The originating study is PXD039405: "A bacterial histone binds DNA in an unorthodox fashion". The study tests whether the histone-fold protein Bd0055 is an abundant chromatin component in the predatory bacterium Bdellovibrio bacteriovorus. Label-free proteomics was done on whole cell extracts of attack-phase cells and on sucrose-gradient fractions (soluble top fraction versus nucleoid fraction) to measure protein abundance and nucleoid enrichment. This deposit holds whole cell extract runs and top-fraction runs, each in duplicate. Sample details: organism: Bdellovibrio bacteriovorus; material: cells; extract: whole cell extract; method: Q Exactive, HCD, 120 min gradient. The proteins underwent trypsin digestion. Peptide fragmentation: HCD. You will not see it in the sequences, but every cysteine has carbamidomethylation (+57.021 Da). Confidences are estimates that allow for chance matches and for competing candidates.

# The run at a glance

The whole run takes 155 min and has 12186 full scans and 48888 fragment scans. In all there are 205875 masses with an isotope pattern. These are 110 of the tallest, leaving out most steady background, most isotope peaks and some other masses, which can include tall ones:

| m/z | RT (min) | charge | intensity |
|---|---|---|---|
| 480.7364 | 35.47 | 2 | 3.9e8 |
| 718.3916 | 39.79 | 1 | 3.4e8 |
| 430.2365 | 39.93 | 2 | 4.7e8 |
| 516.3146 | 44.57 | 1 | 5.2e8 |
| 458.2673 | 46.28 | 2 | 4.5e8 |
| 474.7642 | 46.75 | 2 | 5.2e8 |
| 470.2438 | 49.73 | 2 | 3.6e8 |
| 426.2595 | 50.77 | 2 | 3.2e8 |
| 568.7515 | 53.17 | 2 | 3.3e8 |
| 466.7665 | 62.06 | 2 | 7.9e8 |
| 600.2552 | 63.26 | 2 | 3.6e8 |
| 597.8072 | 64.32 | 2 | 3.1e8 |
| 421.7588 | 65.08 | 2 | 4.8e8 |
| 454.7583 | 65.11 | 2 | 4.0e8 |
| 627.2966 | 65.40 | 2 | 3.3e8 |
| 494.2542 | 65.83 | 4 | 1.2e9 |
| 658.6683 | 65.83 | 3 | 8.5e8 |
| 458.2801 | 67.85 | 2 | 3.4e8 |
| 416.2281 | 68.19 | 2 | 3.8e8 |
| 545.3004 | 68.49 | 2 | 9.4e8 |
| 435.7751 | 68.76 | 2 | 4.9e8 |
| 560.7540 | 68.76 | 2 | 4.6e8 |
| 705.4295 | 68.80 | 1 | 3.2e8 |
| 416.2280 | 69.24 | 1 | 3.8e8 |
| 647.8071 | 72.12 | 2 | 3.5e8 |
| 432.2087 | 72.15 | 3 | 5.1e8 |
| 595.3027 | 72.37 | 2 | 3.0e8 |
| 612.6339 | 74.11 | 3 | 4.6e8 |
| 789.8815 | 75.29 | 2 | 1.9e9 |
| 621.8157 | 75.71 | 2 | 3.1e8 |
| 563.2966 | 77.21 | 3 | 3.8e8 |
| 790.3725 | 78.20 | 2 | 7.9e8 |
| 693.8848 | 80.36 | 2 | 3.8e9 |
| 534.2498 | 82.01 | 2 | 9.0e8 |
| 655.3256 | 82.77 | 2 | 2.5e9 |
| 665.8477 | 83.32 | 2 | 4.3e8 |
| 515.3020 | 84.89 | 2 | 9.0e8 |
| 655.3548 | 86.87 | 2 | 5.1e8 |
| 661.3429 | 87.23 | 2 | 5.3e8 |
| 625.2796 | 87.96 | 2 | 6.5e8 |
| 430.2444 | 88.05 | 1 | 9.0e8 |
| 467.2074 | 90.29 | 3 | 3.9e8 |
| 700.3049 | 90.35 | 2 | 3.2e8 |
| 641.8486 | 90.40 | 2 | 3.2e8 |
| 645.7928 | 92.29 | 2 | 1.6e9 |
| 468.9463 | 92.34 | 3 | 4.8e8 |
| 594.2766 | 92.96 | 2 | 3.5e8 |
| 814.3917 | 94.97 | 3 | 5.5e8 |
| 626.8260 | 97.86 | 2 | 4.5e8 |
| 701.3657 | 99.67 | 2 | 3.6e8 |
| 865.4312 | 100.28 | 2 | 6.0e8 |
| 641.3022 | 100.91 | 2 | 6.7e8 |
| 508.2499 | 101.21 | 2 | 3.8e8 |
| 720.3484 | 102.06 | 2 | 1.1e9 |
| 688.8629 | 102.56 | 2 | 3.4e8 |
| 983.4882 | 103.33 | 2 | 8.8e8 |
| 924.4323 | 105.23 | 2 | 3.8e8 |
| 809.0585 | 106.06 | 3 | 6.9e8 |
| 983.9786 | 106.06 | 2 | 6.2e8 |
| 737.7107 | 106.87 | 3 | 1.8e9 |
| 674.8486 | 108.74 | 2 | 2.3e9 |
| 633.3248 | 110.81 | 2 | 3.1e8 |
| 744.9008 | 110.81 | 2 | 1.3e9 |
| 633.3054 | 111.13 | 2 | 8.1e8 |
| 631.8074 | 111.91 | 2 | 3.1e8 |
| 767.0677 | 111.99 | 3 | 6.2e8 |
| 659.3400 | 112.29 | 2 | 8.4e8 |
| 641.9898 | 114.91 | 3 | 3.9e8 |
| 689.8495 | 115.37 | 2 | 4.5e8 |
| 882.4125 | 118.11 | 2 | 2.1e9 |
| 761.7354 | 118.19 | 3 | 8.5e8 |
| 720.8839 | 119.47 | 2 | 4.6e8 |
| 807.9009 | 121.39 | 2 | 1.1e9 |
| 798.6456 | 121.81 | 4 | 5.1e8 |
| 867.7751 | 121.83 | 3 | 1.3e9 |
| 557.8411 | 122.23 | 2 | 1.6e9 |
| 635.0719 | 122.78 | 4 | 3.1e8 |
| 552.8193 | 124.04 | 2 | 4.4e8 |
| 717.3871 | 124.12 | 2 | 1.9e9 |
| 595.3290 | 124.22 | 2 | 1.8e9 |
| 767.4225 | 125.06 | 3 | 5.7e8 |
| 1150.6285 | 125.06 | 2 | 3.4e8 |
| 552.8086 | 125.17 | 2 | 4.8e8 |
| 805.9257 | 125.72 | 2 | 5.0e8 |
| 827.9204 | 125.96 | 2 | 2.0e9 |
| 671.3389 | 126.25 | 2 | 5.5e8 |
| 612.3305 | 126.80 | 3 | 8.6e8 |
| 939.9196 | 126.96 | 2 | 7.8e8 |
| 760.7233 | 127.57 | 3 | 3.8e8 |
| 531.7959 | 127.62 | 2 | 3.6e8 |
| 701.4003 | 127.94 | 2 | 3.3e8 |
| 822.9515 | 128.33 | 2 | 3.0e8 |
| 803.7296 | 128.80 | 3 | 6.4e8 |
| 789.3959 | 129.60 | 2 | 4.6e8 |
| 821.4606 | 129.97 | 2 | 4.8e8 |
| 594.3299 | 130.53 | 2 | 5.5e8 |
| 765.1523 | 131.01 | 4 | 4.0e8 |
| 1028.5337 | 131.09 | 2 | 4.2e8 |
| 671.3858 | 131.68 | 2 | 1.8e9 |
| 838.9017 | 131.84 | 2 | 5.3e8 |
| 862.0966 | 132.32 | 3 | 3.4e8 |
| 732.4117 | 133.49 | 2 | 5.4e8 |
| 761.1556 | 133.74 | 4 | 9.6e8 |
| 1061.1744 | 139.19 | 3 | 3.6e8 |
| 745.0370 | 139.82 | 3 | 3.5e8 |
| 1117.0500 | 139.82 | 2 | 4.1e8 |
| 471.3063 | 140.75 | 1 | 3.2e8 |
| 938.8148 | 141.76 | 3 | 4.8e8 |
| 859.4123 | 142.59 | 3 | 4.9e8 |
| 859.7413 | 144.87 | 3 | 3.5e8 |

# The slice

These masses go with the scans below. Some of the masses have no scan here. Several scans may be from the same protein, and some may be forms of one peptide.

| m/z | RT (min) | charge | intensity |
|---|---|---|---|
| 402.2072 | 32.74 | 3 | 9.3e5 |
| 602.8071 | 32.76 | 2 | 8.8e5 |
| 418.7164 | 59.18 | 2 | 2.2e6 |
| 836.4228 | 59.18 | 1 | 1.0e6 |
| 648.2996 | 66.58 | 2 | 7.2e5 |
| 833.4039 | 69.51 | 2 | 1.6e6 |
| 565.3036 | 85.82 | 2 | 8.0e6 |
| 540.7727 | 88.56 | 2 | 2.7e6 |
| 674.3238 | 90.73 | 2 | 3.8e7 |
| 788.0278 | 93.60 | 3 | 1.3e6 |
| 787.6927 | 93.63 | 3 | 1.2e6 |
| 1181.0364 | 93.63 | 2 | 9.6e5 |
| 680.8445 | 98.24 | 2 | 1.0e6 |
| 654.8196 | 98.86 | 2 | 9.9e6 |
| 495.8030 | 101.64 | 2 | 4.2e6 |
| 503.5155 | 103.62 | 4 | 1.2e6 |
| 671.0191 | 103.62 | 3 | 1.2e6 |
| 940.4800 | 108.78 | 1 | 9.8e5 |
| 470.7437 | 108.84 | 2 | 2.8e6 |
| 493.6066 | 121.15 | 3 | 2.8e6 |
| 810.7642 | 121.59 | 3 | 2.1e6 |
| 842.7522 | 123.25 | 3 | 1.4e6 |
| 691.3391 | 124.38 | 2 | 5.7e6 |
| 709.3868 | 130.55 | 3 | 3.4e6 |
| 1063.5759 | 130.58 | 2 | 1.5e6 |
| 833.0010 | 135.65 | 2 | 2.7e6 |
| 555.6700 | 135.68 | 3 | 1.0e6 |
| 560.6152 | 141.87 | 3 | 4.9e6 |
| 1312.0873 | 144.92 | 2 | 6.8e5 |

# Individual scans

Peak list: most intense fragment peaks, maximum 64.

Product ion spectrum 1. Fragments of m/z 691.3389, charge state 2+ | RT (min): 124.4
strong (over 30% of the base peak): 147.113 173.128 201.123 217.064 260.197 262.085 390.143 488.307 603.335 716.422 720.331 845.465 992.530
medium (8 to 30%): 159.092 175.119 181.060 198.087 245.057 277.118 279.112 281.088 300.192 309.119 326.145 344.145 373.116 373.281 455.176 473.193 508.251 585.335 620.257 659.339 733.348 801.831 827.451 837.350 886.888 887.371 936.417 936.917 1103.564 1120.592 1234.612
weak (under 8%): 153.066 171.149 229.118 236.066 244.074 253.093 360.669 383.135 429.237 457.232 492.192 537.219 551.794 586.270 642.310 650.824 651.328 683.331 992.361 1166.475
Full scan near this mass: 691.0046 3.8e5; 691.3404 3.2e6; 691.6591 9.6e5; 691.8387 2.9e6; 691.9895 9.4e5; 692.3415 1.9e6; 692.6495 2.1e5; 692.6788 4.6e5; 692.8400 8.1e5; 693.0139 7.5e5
Annotated peaks: 147.11 y1 +K | 260.20 y2 +L | 373.28 y3 +L | 488.31 y4 +D | 603.34 y5 +D | 716.42 y6 +I | 845.47 y7 +E | 992.53 y8 +F | 1120.59 y9 +Q | 262.09 b2 +M(ox)N | 390.14 b3 +Q | 827.45 y7-H2O | 1103.56 y9-NH3 | 551.79 y9-H2O++ | 198.09 b2-CH4SO | 244.07 b2-H2O | 245.06 b2-NH3 | 326.15 b3-CH4SO | 373.12 b3-NH3 | 992.36 b8-NH3 | 659.34 p-CH4SO++ | 201.12 internal ID-CO | 229.12 internal ID | 277.12 internal FE | 344.15 internal IDD | 457.23 internal IDDL
Shortlist:
#1 M(ox)NQFEIDDLLK: 99%
From: HPt domain-containing protein (Bd1818, Q6MM29)

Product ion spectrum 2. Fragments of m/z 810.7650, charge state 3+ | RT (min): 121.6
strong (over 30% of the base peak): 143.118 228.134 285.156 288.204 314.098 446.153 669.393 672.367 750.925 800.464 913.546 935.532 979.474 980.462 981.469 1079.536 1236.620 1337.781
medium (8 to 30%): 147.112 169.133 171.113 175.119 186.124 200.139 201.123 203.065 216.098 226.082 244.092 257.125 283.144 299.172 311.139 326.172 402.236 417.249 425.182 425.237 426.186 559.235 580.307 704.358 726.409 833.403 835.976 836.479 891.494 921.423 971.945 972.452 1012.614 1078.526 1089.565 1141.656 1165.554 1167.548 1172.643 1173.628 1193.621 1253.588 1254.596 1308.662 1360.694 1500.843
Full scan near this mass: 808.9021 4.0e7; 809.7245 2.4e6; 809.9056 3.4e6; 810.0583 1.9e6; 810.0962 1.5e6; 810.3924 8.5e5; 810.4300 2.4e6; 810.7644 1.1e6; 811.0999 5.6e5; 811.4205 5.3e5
Annotated peaks: no ion series assigned
Shortlist: no reliable match

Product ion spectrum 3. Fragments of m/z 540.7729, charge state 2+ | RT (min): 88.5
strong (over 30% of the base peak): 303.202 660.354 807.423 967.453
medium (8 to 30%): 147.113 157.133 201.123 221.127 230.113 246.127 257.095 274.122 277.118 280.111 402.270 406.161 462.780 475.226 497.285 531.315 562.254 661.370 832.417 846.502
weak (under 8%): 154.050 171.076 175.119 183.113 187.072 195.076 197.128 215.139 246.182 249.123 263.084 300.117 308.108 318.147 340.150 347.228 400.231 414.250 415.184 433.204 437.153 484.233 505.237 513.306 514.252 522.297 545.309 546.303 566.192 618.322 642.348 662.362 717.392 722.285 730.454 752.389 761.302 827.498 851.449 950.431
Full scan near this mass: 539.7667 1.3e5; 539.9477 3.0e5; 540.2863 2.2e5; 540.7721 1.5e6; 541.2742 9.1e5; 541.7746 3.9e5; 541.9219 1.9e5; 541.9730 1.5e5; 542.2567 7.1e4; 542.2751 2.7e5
Annotated peaks: 147.11 y1 +K | 246.18 y2 +V | 303.20 y3 +G | 402.27 y4 +V | 531.32 y5 +E | 660.35 y6 +E | 807.42 y7 +F | 967.45 y8 +C | 484.23 y8++ | 274.12 b2 +LC | 513.31 y5-H2O | 642.35 y6-H2O | 950.43 y8-NH3 | 475.23 y8-H2O++ | 246.13 a2 | 249.12 internal FE-CO | 277.12 internal FE | 280.11 internal CF-CO | 308.11 internal CF | 406.16 internal FEE | 415.18 internal EEVG | 566.19 internal CFEE
Shortlist:
#1 LCFEEVGVK: 99%
From: HTH lysR-type domain-containing protein (Bd0421, Q6MQN9)

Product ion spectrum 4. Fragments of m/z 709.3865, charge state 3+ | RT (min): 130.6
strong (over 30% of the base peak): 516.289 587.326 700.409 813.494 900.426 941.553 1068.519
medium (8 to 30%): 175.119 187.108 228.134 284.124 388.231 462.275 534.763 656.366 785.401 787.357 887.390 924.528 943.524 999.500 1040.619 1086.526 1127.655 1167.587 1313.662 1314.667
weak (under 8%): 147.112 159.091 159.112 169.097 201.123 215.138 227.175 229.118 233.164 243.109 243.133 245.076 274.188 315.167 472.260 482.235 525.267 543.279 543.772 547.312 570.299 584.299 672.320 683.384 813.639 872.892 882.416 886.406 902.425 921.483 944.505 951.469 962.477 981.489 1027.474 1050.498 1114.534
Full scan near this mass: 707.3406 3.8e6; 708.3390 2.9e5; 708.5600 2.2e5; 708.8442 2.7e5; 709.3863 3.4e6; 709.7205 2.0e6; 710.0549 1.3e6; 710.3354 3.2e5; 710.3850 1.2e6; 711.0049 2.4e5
Annotated peaks: 175.12 y1 +R | 274.19 y2 +V | 388.23 y3 +N | 516.29 y4 +Q | 587.33 y5 +A | 700.41 y6 +L | 813.49 y7 +L | 941.55 y8 +Q | 1040.62 y9 +V | 1127.66 y10 +S | 543.28 b6 | 656.37 b7 +L | 785.40 b8 +E | 900.43 b9 +D | 999.50 b10 +V | 1086.53 b11 +S | 1313.66 b13 +VQ | 570.30 y5-NH3 | 683.38 y6-NH3 | 924.53 y8-NH3 | 525.27 b6-H2O | 882.42 b9-H2O | 981.49 b10-H2O | 1068.52 b11-H2O | 1167.59 b12-H2O | 159.11 internal VS-CO | 169.10 internal VS-H2O | 187.11 internal VS | 215.14 internal TL | 227.18 internal LL | 228.13 internal VQ | 243.11 internal QN | 243.13 internal LE | 245.08 internal ED | 315.17 internal SVQ | 1314.67 b13 isotope
Shortlist:
#1 LPSGSTLEDVSVQLLAQNVR: 98%
From: Uncharacterized protein (Bd2455, Q6MKE3)

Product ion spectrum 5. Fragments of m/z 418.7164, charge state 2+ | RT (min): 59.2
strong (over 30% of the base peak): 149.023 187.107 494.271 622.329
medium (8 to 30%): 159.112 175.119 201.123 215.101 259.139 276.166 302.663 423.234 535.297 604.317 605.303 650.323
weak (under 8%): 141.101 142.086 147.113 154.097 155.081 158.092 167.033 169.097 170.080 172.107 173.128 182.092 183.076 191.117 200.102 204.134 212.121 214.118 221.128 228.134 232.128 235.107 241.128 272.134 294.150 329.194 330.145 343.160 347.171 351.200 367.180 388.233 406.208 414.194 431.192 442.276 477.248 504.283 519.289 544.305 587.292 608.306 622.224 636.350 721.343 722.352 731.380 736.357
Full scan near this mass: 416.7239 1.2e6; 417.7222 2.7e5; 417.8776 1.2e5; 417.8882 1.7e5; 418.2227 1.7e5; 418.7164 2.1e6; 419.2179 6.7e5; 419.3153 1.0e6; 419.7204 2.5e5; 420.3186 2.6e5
Annotated peaks: 175.12 y1 +R | 276.17 y2 +T | 423.23 y3 +F | 494.27 y4 +A | 622.33 y5 +Q | 215.10 b2 +DV | 343.16 b3 +Q | 414.19 b4 +A | 158.09 y1-NH3 | 259.14 y2-NH3 | 406.21 y3-NH3 | 477.25 y4-NH3 | 604.32 y5-H2O | 605.30 y5-NH3 | 302.66 y5-H2O++ | 187.11 a2 | 172.11 internal QA-CO | 200.10 internal QA | 228.13 internal VQ | 347.17 internal QAF
Shortlist:
#1 DVQAFTR: 99%
From: NADH-quinone oxidoreductase subunit J (nuoJ, Q6MGN4)

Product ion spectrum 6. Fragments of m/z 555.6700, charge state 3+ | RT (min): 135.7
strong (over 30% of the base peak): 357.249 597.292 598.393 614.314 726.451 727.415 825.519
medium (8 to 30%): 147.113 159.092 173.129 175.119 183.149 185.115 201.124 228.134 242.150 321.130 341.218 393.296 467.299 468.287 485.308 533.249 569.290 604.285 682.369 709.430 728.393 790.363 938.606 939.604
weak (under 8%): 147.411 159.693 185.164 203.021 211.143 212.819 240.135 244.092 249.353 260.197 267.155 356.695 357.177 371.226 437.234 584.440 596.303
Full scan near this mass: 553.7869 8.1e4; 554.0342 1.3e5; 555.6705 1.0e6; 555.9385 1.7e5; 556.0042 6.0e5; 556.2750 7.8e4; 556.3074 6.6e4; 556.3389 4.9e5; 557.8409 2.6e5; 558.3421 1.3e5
Annotated peaks: 147.11 y1 +K | 260.20 y2 +L | 357.25 y3 +P | 485.31 y4 +Q | 598.39 y5 +L | 726.45 y6 +Q | 825.52 y7 +V | 938.61 y8 +L | 201.12 b2 +IS | 371.23 b4 +GL | 614.31 b6 +EN | 467.30 y4-H2O | 468.29 y4-NH3 | 709.43 y6-NH3 | 240.14 b3-H2O | 596.30 b6-H2O | 597.29 b6-NH3 | 173.13 a2 | 183.15 internal PL-CO | 211.14 internal PL | 228.13 internal NL | 242.15 internal QL | 244.09 internal EN | 341.22 internal NLL | 357.18 internal LEN | 939.60 y8 isotope
Shortlist:
#1 ISGLENLLVQLQPLK: 99%
From: Uncharacterized protein (Bd2455, Q6MKE3)

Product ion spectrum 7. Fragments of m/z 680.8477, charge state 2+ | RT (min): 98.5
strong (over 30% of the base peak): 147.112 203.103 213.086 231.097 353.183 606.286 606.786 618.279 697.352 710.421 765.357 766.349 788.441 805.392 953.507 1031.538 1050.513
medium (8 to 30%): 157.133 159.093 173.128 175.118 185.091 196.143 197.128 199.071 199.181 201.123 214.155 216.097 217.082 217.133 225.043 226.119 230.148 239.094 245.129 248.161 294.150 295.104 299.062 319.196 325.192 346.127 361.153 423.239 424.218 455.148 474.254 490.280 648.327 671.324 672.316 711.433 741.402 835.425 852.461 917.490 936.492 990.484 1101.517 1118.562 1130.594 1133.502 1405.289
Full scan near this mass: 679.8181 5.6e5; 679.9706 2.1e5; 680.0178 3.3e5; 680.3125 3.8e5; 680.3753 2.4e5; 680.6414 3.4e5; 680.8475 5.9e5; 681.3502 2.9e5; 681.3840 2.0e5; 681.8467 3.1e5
Annotated peaks: 175.12 y1 +R | 490.28 y4 +MLA | 788.44 y7 +GLQ | 917.49 y8 +E | 1031.54 y9 +N | 1130.59 y10 +V | 231.10 b2 +TE | 213.09 b2-H2O | 203.10 a2
Shortlist:
#1 TEVNEGLQMLAR: 99%
From: Uncharacterized protein (Bd3016, Q6MIX9)

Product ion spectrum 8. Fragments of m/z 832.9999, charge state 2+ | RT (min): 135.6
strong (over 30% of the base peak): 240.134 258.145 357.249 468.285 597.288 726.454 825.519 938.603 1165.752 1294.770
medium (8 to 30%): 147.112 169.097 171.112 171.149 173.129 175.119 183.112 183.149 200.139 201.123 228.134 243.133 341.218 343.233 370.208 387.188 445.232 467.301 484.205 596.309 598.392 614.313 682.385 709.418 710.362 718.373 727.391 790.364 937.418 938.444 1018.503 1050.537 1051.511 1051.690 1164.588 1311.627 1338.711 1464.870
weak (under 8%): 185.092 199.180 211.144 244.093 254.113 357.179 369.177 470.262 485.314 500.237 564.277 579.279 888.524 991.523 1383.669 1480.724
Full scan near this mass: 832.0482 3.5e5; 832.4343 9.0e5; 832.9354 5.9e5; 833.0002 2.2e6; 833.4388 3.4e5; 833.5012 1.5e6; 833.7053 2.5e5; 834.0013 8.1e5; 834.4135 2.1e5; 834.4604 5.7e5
Same neutral mass as scan 6, in a different charge state and at about the same time. Recurring here: that scan's b6, y1, y3, y4, y5, y6, y7 and y8.
Annotated peaks: 147.11 y1 +K | 357.25 y3 +PL | 485.31 y4 +Q | 598.39 y5 +L | 726.45 y6 +Q | 825.52 y7 +V | 938.60 y8 +L | 1051.69 y9 +L | 1294.77 y11 +EN | 1464.87 y13 +GL | 201.12 b2 +IS | 258.15 b3 +G | 614.31 b6 +LEN | 727.39 b7 +L | 468.29 y4-NH3 | 709.42 y6-NH3 | 183.11 b2-H2O | 240.13 b3-H2O | 596.31 b6-H2O | 597.29 b6-NH3 | 710.36 b7-NH3 | 173.13 a2 | 171.11 internal GL | 183.15 internal PL-CO | 200.14 internal NL-CO | 211.14 internal PL | 228.13 internal NL | 243.13 internal LE | 244.09 internal EN | 341.22 internal NLL | 357.18 internal LEN | 370.21 internal QLQ | 387.19 internal SGLE | 470.26 internal LENL
Shortlist:
#1 ISGLENLLVQLQPLK: 99%
From: Uncharacterized protein (Bd2455, Q6MKE3)

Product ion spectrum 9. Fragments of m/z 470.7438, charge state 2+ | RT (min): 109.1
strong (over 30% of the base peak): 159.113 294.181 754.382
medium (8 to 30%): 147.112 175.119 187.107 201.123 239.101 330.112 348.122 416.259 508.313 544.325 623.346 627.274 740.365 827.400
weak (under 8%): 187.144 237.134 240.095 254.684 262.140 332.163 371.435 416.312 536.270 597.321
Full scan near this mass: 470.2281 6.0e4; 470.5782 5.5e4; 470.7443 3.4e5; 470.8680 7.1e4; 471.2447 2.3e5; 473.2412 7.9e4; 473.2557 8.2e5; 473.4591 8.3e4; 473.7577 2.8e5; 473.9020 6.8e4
Annotated peaks: 147.11 y1 +K | 294.18 y2 +F | 508.31 y4 +TI | 623.35 y5 +D | 754.38 y6 +M | 187.11 b2 +SV | 159.11 a2 | 330.11 internal MDT-H2O | 348.12 internal MDT
Shortlist:
#1 SVMDTIFK: 99%
From: PilZ domain-containing protein (Bd0064, Q6MRL3)

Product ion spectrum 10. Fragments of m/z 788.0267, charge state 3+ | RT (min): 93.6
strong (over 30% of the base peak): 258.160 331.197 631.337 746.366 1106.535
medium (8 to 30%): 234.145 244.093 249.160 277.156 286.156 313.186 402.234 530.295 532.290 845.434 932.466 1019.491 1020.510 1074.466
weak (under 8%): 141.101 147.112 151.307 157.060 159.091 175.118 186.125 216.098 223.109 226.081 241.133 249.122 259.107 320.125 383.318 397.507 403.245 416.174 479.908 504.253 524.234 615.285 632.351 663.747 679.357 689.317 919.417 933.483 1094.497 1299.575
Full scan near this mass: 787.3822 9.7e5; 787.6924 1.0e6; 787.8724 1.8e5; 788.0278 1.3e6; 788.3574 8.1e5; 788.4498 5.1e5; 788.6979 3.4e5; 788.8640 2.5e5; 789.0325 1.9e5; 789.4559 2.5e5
Annotated peaks: 147.11 y1 +K | 234.15 y2 +S | 331.20 y3 +P | 402.23 y4 +A | 530.30 y6 +GA | 631.34 y7 +T | 746.37 y8 +D | 845.43 y9 +V | 932.47 y10 +S | 1019.49 y11 +S | 1106.54 y12 +S | 286.16 b2 +WV | 615.29 b5 +SNQ | 313.19 y3-H2O | 1074.47 b9-H2O | 258.16 a2 | 216.10 internal NE-CO | 226.08 internal NE-H2O | 244.09 internal NE | 159.09 immonium W
Shortlist:
#1 WVSNQFNESYSSSVDTGAAPSK as its M+1 isotope: 99%
From: HPt domain-containing protein (Bd1818, Q6MM29)

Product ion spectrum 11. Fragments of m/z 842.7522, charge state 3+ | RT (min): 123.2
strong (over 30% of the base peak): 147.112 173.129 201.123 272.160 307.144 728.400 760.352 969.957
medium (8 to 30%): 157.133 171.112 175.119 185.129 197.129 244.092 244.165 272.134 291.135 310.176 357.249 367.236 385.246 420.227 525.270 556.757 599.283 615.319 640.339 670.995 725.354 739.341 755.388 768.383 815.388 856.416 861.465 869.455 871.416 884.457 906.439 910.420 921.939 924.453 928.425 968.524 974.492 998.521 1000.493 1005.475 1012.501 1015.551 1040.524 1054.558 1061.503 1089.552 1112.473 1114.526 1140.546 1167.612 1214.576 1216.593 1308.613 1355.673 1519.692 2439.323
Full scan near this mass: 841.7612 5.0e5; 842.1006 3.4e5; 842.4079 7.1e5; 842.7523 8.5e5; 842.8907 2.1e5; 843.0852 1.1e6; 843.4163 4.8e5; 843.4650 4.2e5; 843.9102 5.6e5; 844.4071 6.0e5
Annotated peaks: 147.11 y1 +K | 307.14 y2 +C | 420.23 y3 +L | 725.35 y6 +YAA | 1040.52 y9 +ISD | 1308.61 y11 +HM | 815.39 y14++ +HAL | 969.96 y17++ +PPD | 1005.48 y18++ +A | 201.12 b2 +SL | 272.16 b3 +A | 385.25 b4 +L | 367.24 b4-H2O | 173.13 a2 | 244.17 a3 | 357.25 a4 | 157.13 internal LA-CO | 185.13 internal LA
Shortlist:
#1 SLALMAPPDHALHMISDYAALCK as its M+1 isotope: 99%
From: HPt domain-containing protein (Bd1818, Q6MM29)

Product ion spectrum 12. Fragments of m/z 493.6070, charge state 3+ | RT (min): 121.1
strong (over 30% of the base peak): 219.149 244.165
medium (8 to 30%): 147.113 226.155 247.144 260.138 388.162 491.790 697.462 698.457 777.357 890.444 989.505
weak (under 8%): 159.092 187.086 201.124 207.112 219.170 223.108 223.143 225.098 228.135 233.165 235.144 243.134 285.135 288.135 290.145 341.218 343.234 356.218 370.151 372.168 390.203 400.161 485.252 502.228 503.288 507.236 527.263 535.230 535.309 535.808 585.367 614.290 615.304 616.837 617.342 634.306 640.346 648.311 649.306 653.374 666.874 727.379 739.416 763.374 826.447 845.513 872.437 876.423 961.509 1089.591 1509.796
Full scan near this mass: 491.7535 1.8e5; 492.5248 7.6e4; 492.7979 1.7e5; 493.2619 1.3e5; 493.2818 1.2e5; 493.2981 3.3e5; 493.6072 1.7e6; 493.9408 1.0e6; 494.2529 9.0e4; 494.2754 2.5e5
Annotated peaks: 147.11 y1 +K | 244.17 y2 +P | 343.23 y3 +V | 585.37 y5 +EL | 845.51 y7 +FL | 491.79 y8++ +H | 535.31 y9++ +S | 616.84 y10++ +Y | 247.14 b2 +FV | 226.16 y2-H2O | 219.15 a2 | 225.10 internal SH | 243.13 internal LE | 285.14 internal HF | 356.22 internal LEL | 370.15 internal YSH-H2O | 372.17 internal SHF | 388.16 internal YSH | 390.20 internal FLE | 485.25 internal SHFL | 503.29 internal FLEL | 527.26 internal HFLE | 535.23 internal YSHF | 535.81 y9++ isotope | 617.34 y10++ isotope
Shortlist:
#1 FVYSHFLELVPK: 99%
From: Uncharacterized protein (Bd2455, Q6MKE3)

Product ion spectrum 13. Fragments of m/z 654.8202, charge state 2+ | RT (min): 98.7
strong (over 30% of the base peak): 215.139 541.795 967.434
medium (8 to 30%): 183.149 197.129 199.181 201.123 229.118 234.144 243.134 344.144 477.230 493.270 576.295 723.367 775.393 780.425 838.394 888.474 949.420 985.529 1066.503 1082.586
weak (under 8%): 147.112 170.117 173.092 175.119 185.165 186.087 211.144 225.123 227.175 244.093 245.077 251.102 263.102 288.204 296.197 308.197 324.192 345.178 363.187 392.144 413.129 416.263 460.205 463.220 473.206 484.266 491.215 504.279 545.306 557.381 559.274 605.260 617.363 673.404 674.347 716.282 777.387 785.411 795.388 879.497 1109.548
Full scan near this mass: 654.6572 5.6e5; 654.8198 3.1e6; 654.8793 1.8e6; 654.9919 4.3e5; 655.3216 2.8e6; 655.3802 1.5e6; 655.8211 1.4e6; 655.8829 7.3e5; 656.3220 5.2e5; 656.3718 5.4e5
Annotated peaks: 147.11 y1 +K | 234.14 y2 +S | 363.19 y3 +E | 477.23 y4 +N | 576.30 y5 +V | 723.37 y6 +F | 838.39 y7 +D | 967.43 y8 +E | 1066.50 y9 +V | 243.13 b2 +EI | 345.18 y3-H2O | 460.21 y4-NH3 | 559.27 y5-NH3 | 949.42 y8-H2O | 225.12 b2-H2O | 324.19 b3-H2O | 215.14 a2 | 344.14 internal VED | 392.14 internal EDF | 491.22 internal VEDF
Shortlist:
#1 EIVEDFVNESK: 99%
From: HPt domain-containing protein (Bd1818, Q6MM29)
Further peaks fit a co-eluting peptide: LLPPITEEQIR (2+, m/z 654.88): 175.12 y1 | 227.18 b2 | 288.20 y2 | 416.26 y3 | 545.31 y4 | 674.35 y5 | 775.39 y6 | 888.47 y7 | 985.53 y8 | 1082.59 y9

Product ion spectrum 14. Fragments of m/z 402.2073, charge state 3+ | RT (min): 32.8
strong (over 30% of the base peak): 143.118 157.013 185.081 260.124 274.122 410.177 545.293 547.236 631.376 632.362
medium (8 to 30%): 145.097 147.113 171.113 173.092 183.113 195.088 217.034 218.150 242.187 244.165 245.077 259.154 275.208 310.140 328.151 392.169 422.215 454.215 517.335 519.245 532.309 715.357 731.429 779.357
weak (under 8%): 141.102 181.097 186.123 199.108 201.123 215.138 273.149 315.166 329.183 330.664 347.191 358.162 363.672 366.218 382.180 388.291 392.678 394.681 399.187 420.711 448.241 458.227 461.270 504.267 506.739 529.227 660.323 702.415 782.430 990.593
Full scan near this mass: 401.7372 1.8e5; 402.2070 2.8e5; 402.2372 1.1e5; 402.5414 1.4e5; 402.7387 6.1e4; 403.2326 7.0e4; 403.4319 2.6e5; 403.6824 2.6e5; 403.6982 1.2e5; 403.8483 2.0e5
Annotated peaks: 147.11 y1 +K | 218.15 y2 +A | 347.19 y3 +E | 448.24 y4 +T | 545.29 y5 +P | 273.15 y5++ | 195.09 b2 +HG | 410.18 b5 +GTG | 547.24 b6 +H | 274.12 b6++ | 660.32 b7 +L | 330.66 b7++ | 201.12 y2-NH3 | 329.18 y3-H2O | 392.17 b5-H2O | 529.23 b6-H2O | 420.71 b9-H2O++ | 382.18 a5 | 519.25 a6 | 310.14 internal PTE-H2O | 328.15 internal PTE | 399.19 internal PTEA
Shortlist:
#1 HGGTGHLPTEAK: 99%
From: HTH lysR-type domain-containing protein (Bd0421, Q6MQN9)

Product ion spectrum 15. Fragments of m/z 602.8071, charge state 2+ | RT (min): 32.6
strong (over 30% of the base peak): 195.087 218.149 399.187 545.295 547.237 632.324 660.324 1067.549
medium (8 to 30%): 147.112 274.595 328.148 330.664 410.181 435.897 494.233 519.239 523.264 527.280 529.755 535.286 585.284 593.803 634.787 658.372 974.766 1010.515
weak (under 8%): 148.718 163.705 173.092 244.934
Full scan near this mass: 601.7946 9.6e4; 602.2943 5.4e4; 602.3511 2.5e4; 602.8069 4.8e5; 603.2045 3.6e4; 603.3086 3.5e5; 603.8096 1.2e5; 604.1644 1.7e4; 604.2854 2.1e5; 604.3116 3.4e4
The same neutral mass as scan 14, at another charge and at about the same time. The peaks in common include scan 14's b2, b5, b6, b7, b7++, y1, y2 and y5.
Annotated peaks: 147.11 y1 +K | 218.15 y2 +A | 545.30 y5 +PTE | 658.37 y6 +L | 1010.52 y10 | 1067.55 y11 +G | 195.09 b2 +HG | 410.18 b5 +GTG | 547.24 b6 +H | 660.32 b7 +L | 330.66 b7++ | 494.23 b10++ +PTE | 529.76 b11++ +A | 527.28 y5-H2O | 519.24 a6 | 632.32 a7 | 593.80 p-H2O++ | 328.15 internal PTE | 399.19 internal PTEA
Shortlist:
#1 HGGTGHLPTEAK: 99%
From: HTH lysR-type domain-containing protein (Bd0421, Q6MQN9)

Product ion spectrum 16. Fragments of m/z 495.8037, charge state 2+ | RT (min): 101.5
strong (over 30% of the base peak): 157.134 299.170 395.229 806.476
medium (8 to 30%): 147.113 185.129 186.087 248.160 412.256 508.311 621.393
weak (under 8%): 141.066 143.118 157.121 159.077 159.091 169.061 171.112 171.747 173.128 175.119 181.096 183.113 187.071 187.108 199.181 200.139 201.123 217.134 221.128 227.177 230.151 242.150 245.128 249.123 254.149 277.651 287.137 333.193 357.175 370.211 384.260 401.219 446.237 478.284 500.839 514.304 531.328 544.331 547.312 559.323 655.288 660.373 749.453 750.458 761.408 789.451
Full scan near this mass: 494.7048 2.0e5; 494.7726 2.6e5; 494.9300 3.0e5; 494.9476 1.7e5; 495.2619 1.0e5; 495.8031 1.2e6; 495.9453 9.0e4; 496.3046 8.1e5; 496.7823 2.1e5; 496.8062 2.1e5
Annotated peaks: 147.11 y1 +K | 248.16 y2 +T | 395.23 y3 +F | 508.31 y4 +L | 621.39 y5 +I | 749.45 y6 +Q | 806.48 y7 +G | 185.13 b2 +AL | 242.15 b3 +G | 370.21 b4 +Q | 230.15 y2-H2O | 789.45 y7-NH3 | 157.13 a2 | 143.12 internal LG-CO | 171.11 internal LG | 186.09 internal GQ | 199.18 internal IL-CO | 221.13 internal FT-CO | 227.18 internal IL | 249.12 internal FT | 299.17 internal LGQ | 412.26 internal LGQI
Shortlist:
#1 ALGQILFTK: 99%
From: NADH-quinone oxidoreductase subunit J (nuoJ, Q6MGN4)

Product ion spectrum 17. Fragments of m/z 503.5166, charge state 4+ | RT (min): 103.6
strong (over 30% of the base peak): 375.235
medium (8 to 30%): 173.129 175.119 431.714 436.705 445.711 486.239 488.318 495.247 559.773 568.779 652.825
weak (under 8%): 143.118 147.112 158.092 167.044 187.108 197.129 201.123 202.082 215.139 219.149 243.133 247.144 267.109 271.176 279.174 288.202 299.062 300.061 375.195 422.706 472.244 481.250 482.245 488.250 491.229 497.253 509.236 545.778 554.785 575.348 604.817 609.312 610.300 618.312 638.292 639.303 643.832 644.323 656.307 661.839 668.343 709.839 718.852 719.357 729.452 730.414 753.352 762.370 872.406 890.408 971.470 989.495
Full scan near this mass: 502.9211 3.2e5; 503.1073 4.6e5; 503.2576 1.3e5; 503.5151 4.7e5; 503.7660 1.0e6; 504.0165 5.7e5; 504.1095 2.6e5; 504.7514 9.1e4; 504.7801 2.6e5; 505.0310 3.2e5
Annotated peaks: 175.12 y1 +R | 288.20 y2 +I | 375.24 y3 +S | 488.32 y4 +L | 575.35 y5 +S | 243.13 b2 +EL | 509.24 b4 +EH | 656.31 b5 +F | 753.35 b6 +P | 890.41 b7 +H | 445.71 b7++ | 989.50 b8 +V | 495.25 b8++ | 568.78 b9++ +F | 618.31 b10++ +V | 661.84 b11++ +S | 718.85 b12++ +N | 762.37 b13++ +S | 158.09 y1-NH3 | 271.18 y2-NH3 | 279.17 y5-H2O++ | 491.23 b4-H2O | 638.29 b5-H2O | 872.41 b7-H2O | 436.71 b7-H2O++ | 971.47 b8-H2O | 486.24 b8-H2O++ | 559.77 b9-H2O++ | 609.31 b10-H2O++ | 652.83 b11-H2O++ | 709.84 b12-H2O++ | 215.14 a2 | 173.13 internal SL-CO | 187.11 internal VS | 201.12 internal SL | 202.08 internal SN | 219.15 internal VF-CO | 247.14 internal VF | 267.11 internal EH
Shortlist:
#1 ELEHFPHVFVSNSLSIR: 99%
From: HTH lysR-type domain-containing protein (Bd0421, Q6MQN9)

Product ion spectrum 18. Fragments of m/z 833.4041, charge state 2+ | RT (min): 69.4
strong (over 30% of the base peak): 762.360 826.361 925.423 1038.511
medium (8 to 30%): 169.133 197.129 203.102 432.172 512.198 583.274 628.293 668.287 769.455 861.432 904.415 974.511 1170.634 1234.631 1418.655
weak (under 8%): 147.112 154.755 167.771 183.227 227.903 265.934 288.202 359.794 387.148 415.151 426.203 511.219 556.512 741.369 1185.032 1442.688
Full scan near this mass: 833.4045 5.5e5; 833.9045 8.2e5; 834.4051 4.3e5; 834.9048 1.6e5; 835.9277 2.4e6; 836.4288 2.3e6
Annotated peaks: 147.11 y1 +K | 668.29 y6 | 826.36 y8 +GT | 925.42 y9 +V | 1038.51 y10 +L | 1234.63 y12 +PV | 203.10 b2 +TT | 432.17 b4 +DN | 628.29 b6 +PV | 1418.66 b14 | 762.36 y8-CH4SO | 861.43 y9-CH4SO | 974.51 y10-CH4SO | 1170.63 y12-CH4SO | 511.22 b5-H2O | 512.20 b5-NH3 | 169.13 internal PV-CO | 197.13 internal PV
Shortlist:
#1 TTDNPVLVGTGM(ox)ESTK: 99%
From: NADH-quinone oxidoreductase subunit J (nuoJ, Q6MGN4)

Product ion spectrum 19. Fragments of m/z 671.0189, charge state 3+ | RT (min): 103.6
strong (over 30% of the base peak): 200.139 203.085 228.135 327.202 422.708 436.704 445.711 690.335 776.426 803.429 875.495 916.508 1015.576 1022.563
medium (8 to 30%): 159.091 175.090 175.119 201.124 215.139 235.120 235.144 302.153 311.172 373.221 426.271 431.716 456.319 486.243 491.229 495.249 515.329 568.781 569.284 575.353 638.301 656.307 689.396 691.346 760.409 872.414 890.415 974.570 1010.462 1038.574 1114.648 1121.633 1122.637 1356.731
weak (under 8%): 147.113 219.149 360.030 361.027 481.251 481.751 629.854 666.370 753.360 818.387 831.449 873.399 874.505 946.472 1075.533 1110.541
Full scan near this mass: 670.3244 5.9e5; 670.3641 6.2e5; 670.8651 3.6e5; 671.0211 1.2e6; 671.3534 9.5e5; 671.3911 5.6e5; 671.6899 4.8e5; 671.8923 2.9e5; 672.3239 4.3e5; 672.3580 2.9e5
The same neutral mass as scan 17, at another charge and at about the same time. The peaks in common include that scan's b5, b6, b7, b7++, b8++, b9++, y1 and y5.
Annotated peaks: 175.12 y1 +R | 575.35 y5 | 689.40 y6 +N | 776.43 y7 +S | 875.50 y8 +V | 1022.56 y9 +F | 1121.63 y10 +V | 629.85 y11++ +H | 656.31 b5 | 753.36 b6 +P | 890.42 b7 +H | 445.71 b7++ | 495.25 b8++ +V | 568.78 b9++ +F | 491.23 b4-H2O | 638.30 b5-H2O | 872.41 b7-H2O | 436.70 b7-H2O++ | 486.24 b8-H2O++ | 215.14 a2 | 201.12 internal SL | 235.12 internal PH | 1122.64 y10 isotope
Shortlist:
#1 ELEHFPHVFVSNSLSIR: 99%
From: HTH lysR-type domain-containing protein (Bd0421, Q6MQN9)

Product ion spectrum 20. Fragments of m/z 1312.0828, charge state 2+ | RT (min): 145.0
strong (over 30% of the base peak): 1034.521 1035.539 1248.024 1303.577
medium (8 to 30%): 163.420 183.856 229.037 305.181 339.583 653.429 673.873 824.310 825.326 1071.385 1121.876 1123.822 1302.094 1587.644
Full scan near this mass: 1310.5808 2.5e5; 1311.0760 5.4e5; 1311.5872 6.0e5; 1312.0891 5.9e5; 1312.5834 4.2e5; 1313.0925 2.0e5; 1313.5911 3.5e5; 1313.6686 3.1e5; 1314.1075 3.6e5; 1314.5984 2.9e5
Annotated peaks: no ion series assigned
Shortlist: none found

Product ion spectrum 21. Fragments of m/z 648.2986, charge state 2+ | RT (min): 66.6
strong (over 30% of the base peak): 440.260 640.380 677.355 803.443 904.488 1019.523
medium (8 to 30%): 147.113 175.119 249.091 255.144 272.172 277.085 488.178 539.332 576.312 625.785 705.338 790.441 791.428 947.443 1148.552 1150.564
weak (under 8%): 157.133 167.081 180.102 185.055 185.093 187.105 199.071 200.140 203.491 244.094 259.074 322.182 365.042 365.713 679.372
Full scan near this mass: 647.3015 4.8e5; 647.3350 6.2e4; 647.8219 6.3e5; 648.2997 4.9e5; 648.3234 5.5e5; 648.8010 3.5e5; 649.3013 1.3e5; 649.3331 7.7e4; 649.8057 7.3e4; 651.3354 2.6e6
Annotated peaks: 175.12 y1 +R | 272.17 y2 +P | 440.26 y4 +PA | 539.33 y5 +V | 640.38 y6 +T | 803.44 y7 +Y | 904.49 y8 +T | 1019.52 y9 +D | 1148.55 y10 +E | 277.09 b2 +M(ox)E | 255.14 y2-NH3 | 259.07 b2-H2O | 249.09 a2
Shortlist:
#1 M(ox)EDTYTVPAPR: 99%
From: PilZ domain-containing protein (Bd0064, Q6MRL3)

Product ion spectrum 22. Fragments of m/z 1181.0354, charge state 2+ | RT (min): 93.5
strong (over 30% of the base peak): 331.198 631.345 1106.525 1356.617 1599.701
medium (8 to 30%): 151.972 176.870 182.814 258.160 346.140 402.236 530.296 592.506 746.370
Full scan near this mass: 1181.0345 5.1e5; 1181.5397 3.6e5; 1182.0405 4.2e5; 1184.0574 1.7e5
Annotated peaks: 331.20 y3 +PSK | 402.24 y4 +A | 530.30 y6 +GA | 631.35 y7 +T | 746.37 y8 +D | 1106.53 y12 | 1356.62 y14 +SY | 1599.70 y16 +NE | 258.16 a2
Shortlist:
#1 WVSNQFNESYSSSVDTGAAPSK: 90%
From: HPt domain-containing protein (Bd1818, Q6MM29)

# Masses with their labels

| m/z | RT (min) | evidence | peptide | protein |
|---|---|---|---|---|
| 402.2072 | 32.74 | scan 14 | HGGTGHLPTEAK | HTH lysR-type domain-containing protein (Q6MQN9) |
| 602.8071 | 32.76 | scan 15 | HGGTGHLPTEAK | HTH lysR-type domain-containing protein (Q6MQN9) |
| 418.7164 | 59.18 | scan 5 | DVQAFTR | nuoJ |
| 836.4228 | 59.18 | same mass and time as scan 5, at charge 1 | DVQAFTR | nuoJ |
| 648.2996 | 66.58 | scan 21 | M(ox)EDTYTVPAPR | PilZ domain-containing protein (Q6MRL3) |
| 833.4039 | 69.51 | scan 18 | TTDNPVLVGTGM(ox)ESTK | nuoJ |
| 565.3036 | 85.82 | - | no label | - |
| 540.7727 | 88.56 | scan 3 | LCFEEVGVK | HTH lysR-type domain-containing protein (Q6MQN9) |
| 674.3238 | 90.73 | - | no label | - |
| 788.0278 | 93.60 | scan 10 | WVSNQFNESYSSSVDTGAAPSK as its M+1 isotope | HPt domain-containing protein (Q6MM29) |
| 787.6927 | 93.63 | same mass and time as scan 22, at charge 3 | WVSNQFNESYSSSVDTGAAPSK | HPt domain-containing protein (Q6MM29) |
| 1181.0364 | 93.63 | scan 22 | WVSNQFNESYSSSVDTGAAPSK | HPt domain-containing protein (Q6MM29) |
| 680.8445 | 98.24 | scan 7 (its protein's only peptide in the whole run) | TEVNEGLQMLAR | Uncharacterized protein (Q6MIX9) (rests on one peptide) |
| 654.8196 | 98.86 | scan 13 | EIVEDFVNESK | HPt domain-containing protein (Q6MM29) |
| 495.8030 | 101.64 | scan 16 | ALGQILFTK | nuoJ |
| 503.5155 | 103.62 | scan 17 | ELEHFPHVFVSNSLSIR | HTH lysR-type domain-containing protein (Q6MQN9) |
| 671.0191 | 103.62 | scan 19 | ELEHFPHVFVSNSLSIR | HTH lysR-type domain-containing protein (Q6MQN9) |
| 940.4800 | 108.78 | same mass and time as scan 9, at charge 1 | SVMDTIFK | PilZ domain-containing protein (Q6MRL3) |
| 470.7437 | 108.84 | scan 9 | SVMDTIFK | PilZ domain-containing protein (Q6MRL3) |
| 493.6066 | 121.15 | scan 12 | FVYSHFLELVPK | Uncharacterized protein (Q6MKE3) |
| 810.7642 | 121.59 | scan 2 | no label | - |
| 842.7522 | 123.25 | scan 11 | SLALMAPPDHALHMISDYAALCK as its M+1 isotope | HPt domain-containing protein (Q6MM29) |
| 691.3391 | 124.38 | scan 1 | M(ox)NQFEIDDLLK | HPt domain-containing protein (Q6MM29) |
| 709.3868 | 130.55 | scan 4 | LPSGSTLEDVSVQLLAQNVR | Uncharacterized protein (Q6MKE3) |
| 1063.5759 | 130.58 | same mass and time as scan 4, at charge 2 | LPSGSTLEDVSVQLLAQNVR | Uncharacterized protein (Q6MKE3) |
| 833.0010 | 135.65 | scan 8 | ISGLENLLVQLQPLK | Uncharacterized protein (Q6MKE3) |
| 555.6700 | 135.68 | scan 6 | ISGLENLLVQLQPLK | Uncharacterized protein (Q6MKE3) |
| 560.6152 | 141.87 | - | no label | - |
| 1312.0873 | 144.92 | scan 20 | no label | - |

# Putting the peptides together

- Scans 1, 10, 11, 13 and 22: 4 peptides of HPt domain-containing protein (Bd1818, Q6MM29). These scans cover residues 18-28, 67-89 and 147-179 of its 183 residues.
- Scans 3, 14, 15, 17 and 19: 3 peptides of HTH lysR-type domain-containing protein (Bd0421, Q6MQN9). These scans cover residues 112-120, 190-206 and 213-224 of its 256 residues.
- Scans 4, 6, 8 and 12: 3 peptides of Uncharacterized protein (Bd2455, Q6MKE3). These scans cover residues 127-138, 174-188 and 192-211 of its 214 residues.
- Scans 5, 16 and 18: 3 peptides of NADH-quinone oxidoreductase subunit J (nuoJ, Q6MGN4). These scans cover residues 82-88 and 122-146 of its 178 residues.
- Scans 9 and 21: 2 peptides of PilZ domain-containing protein (Bd0064, Q6MRL3). These scans cover residues 1-11 and 112-119 of its 122 residues.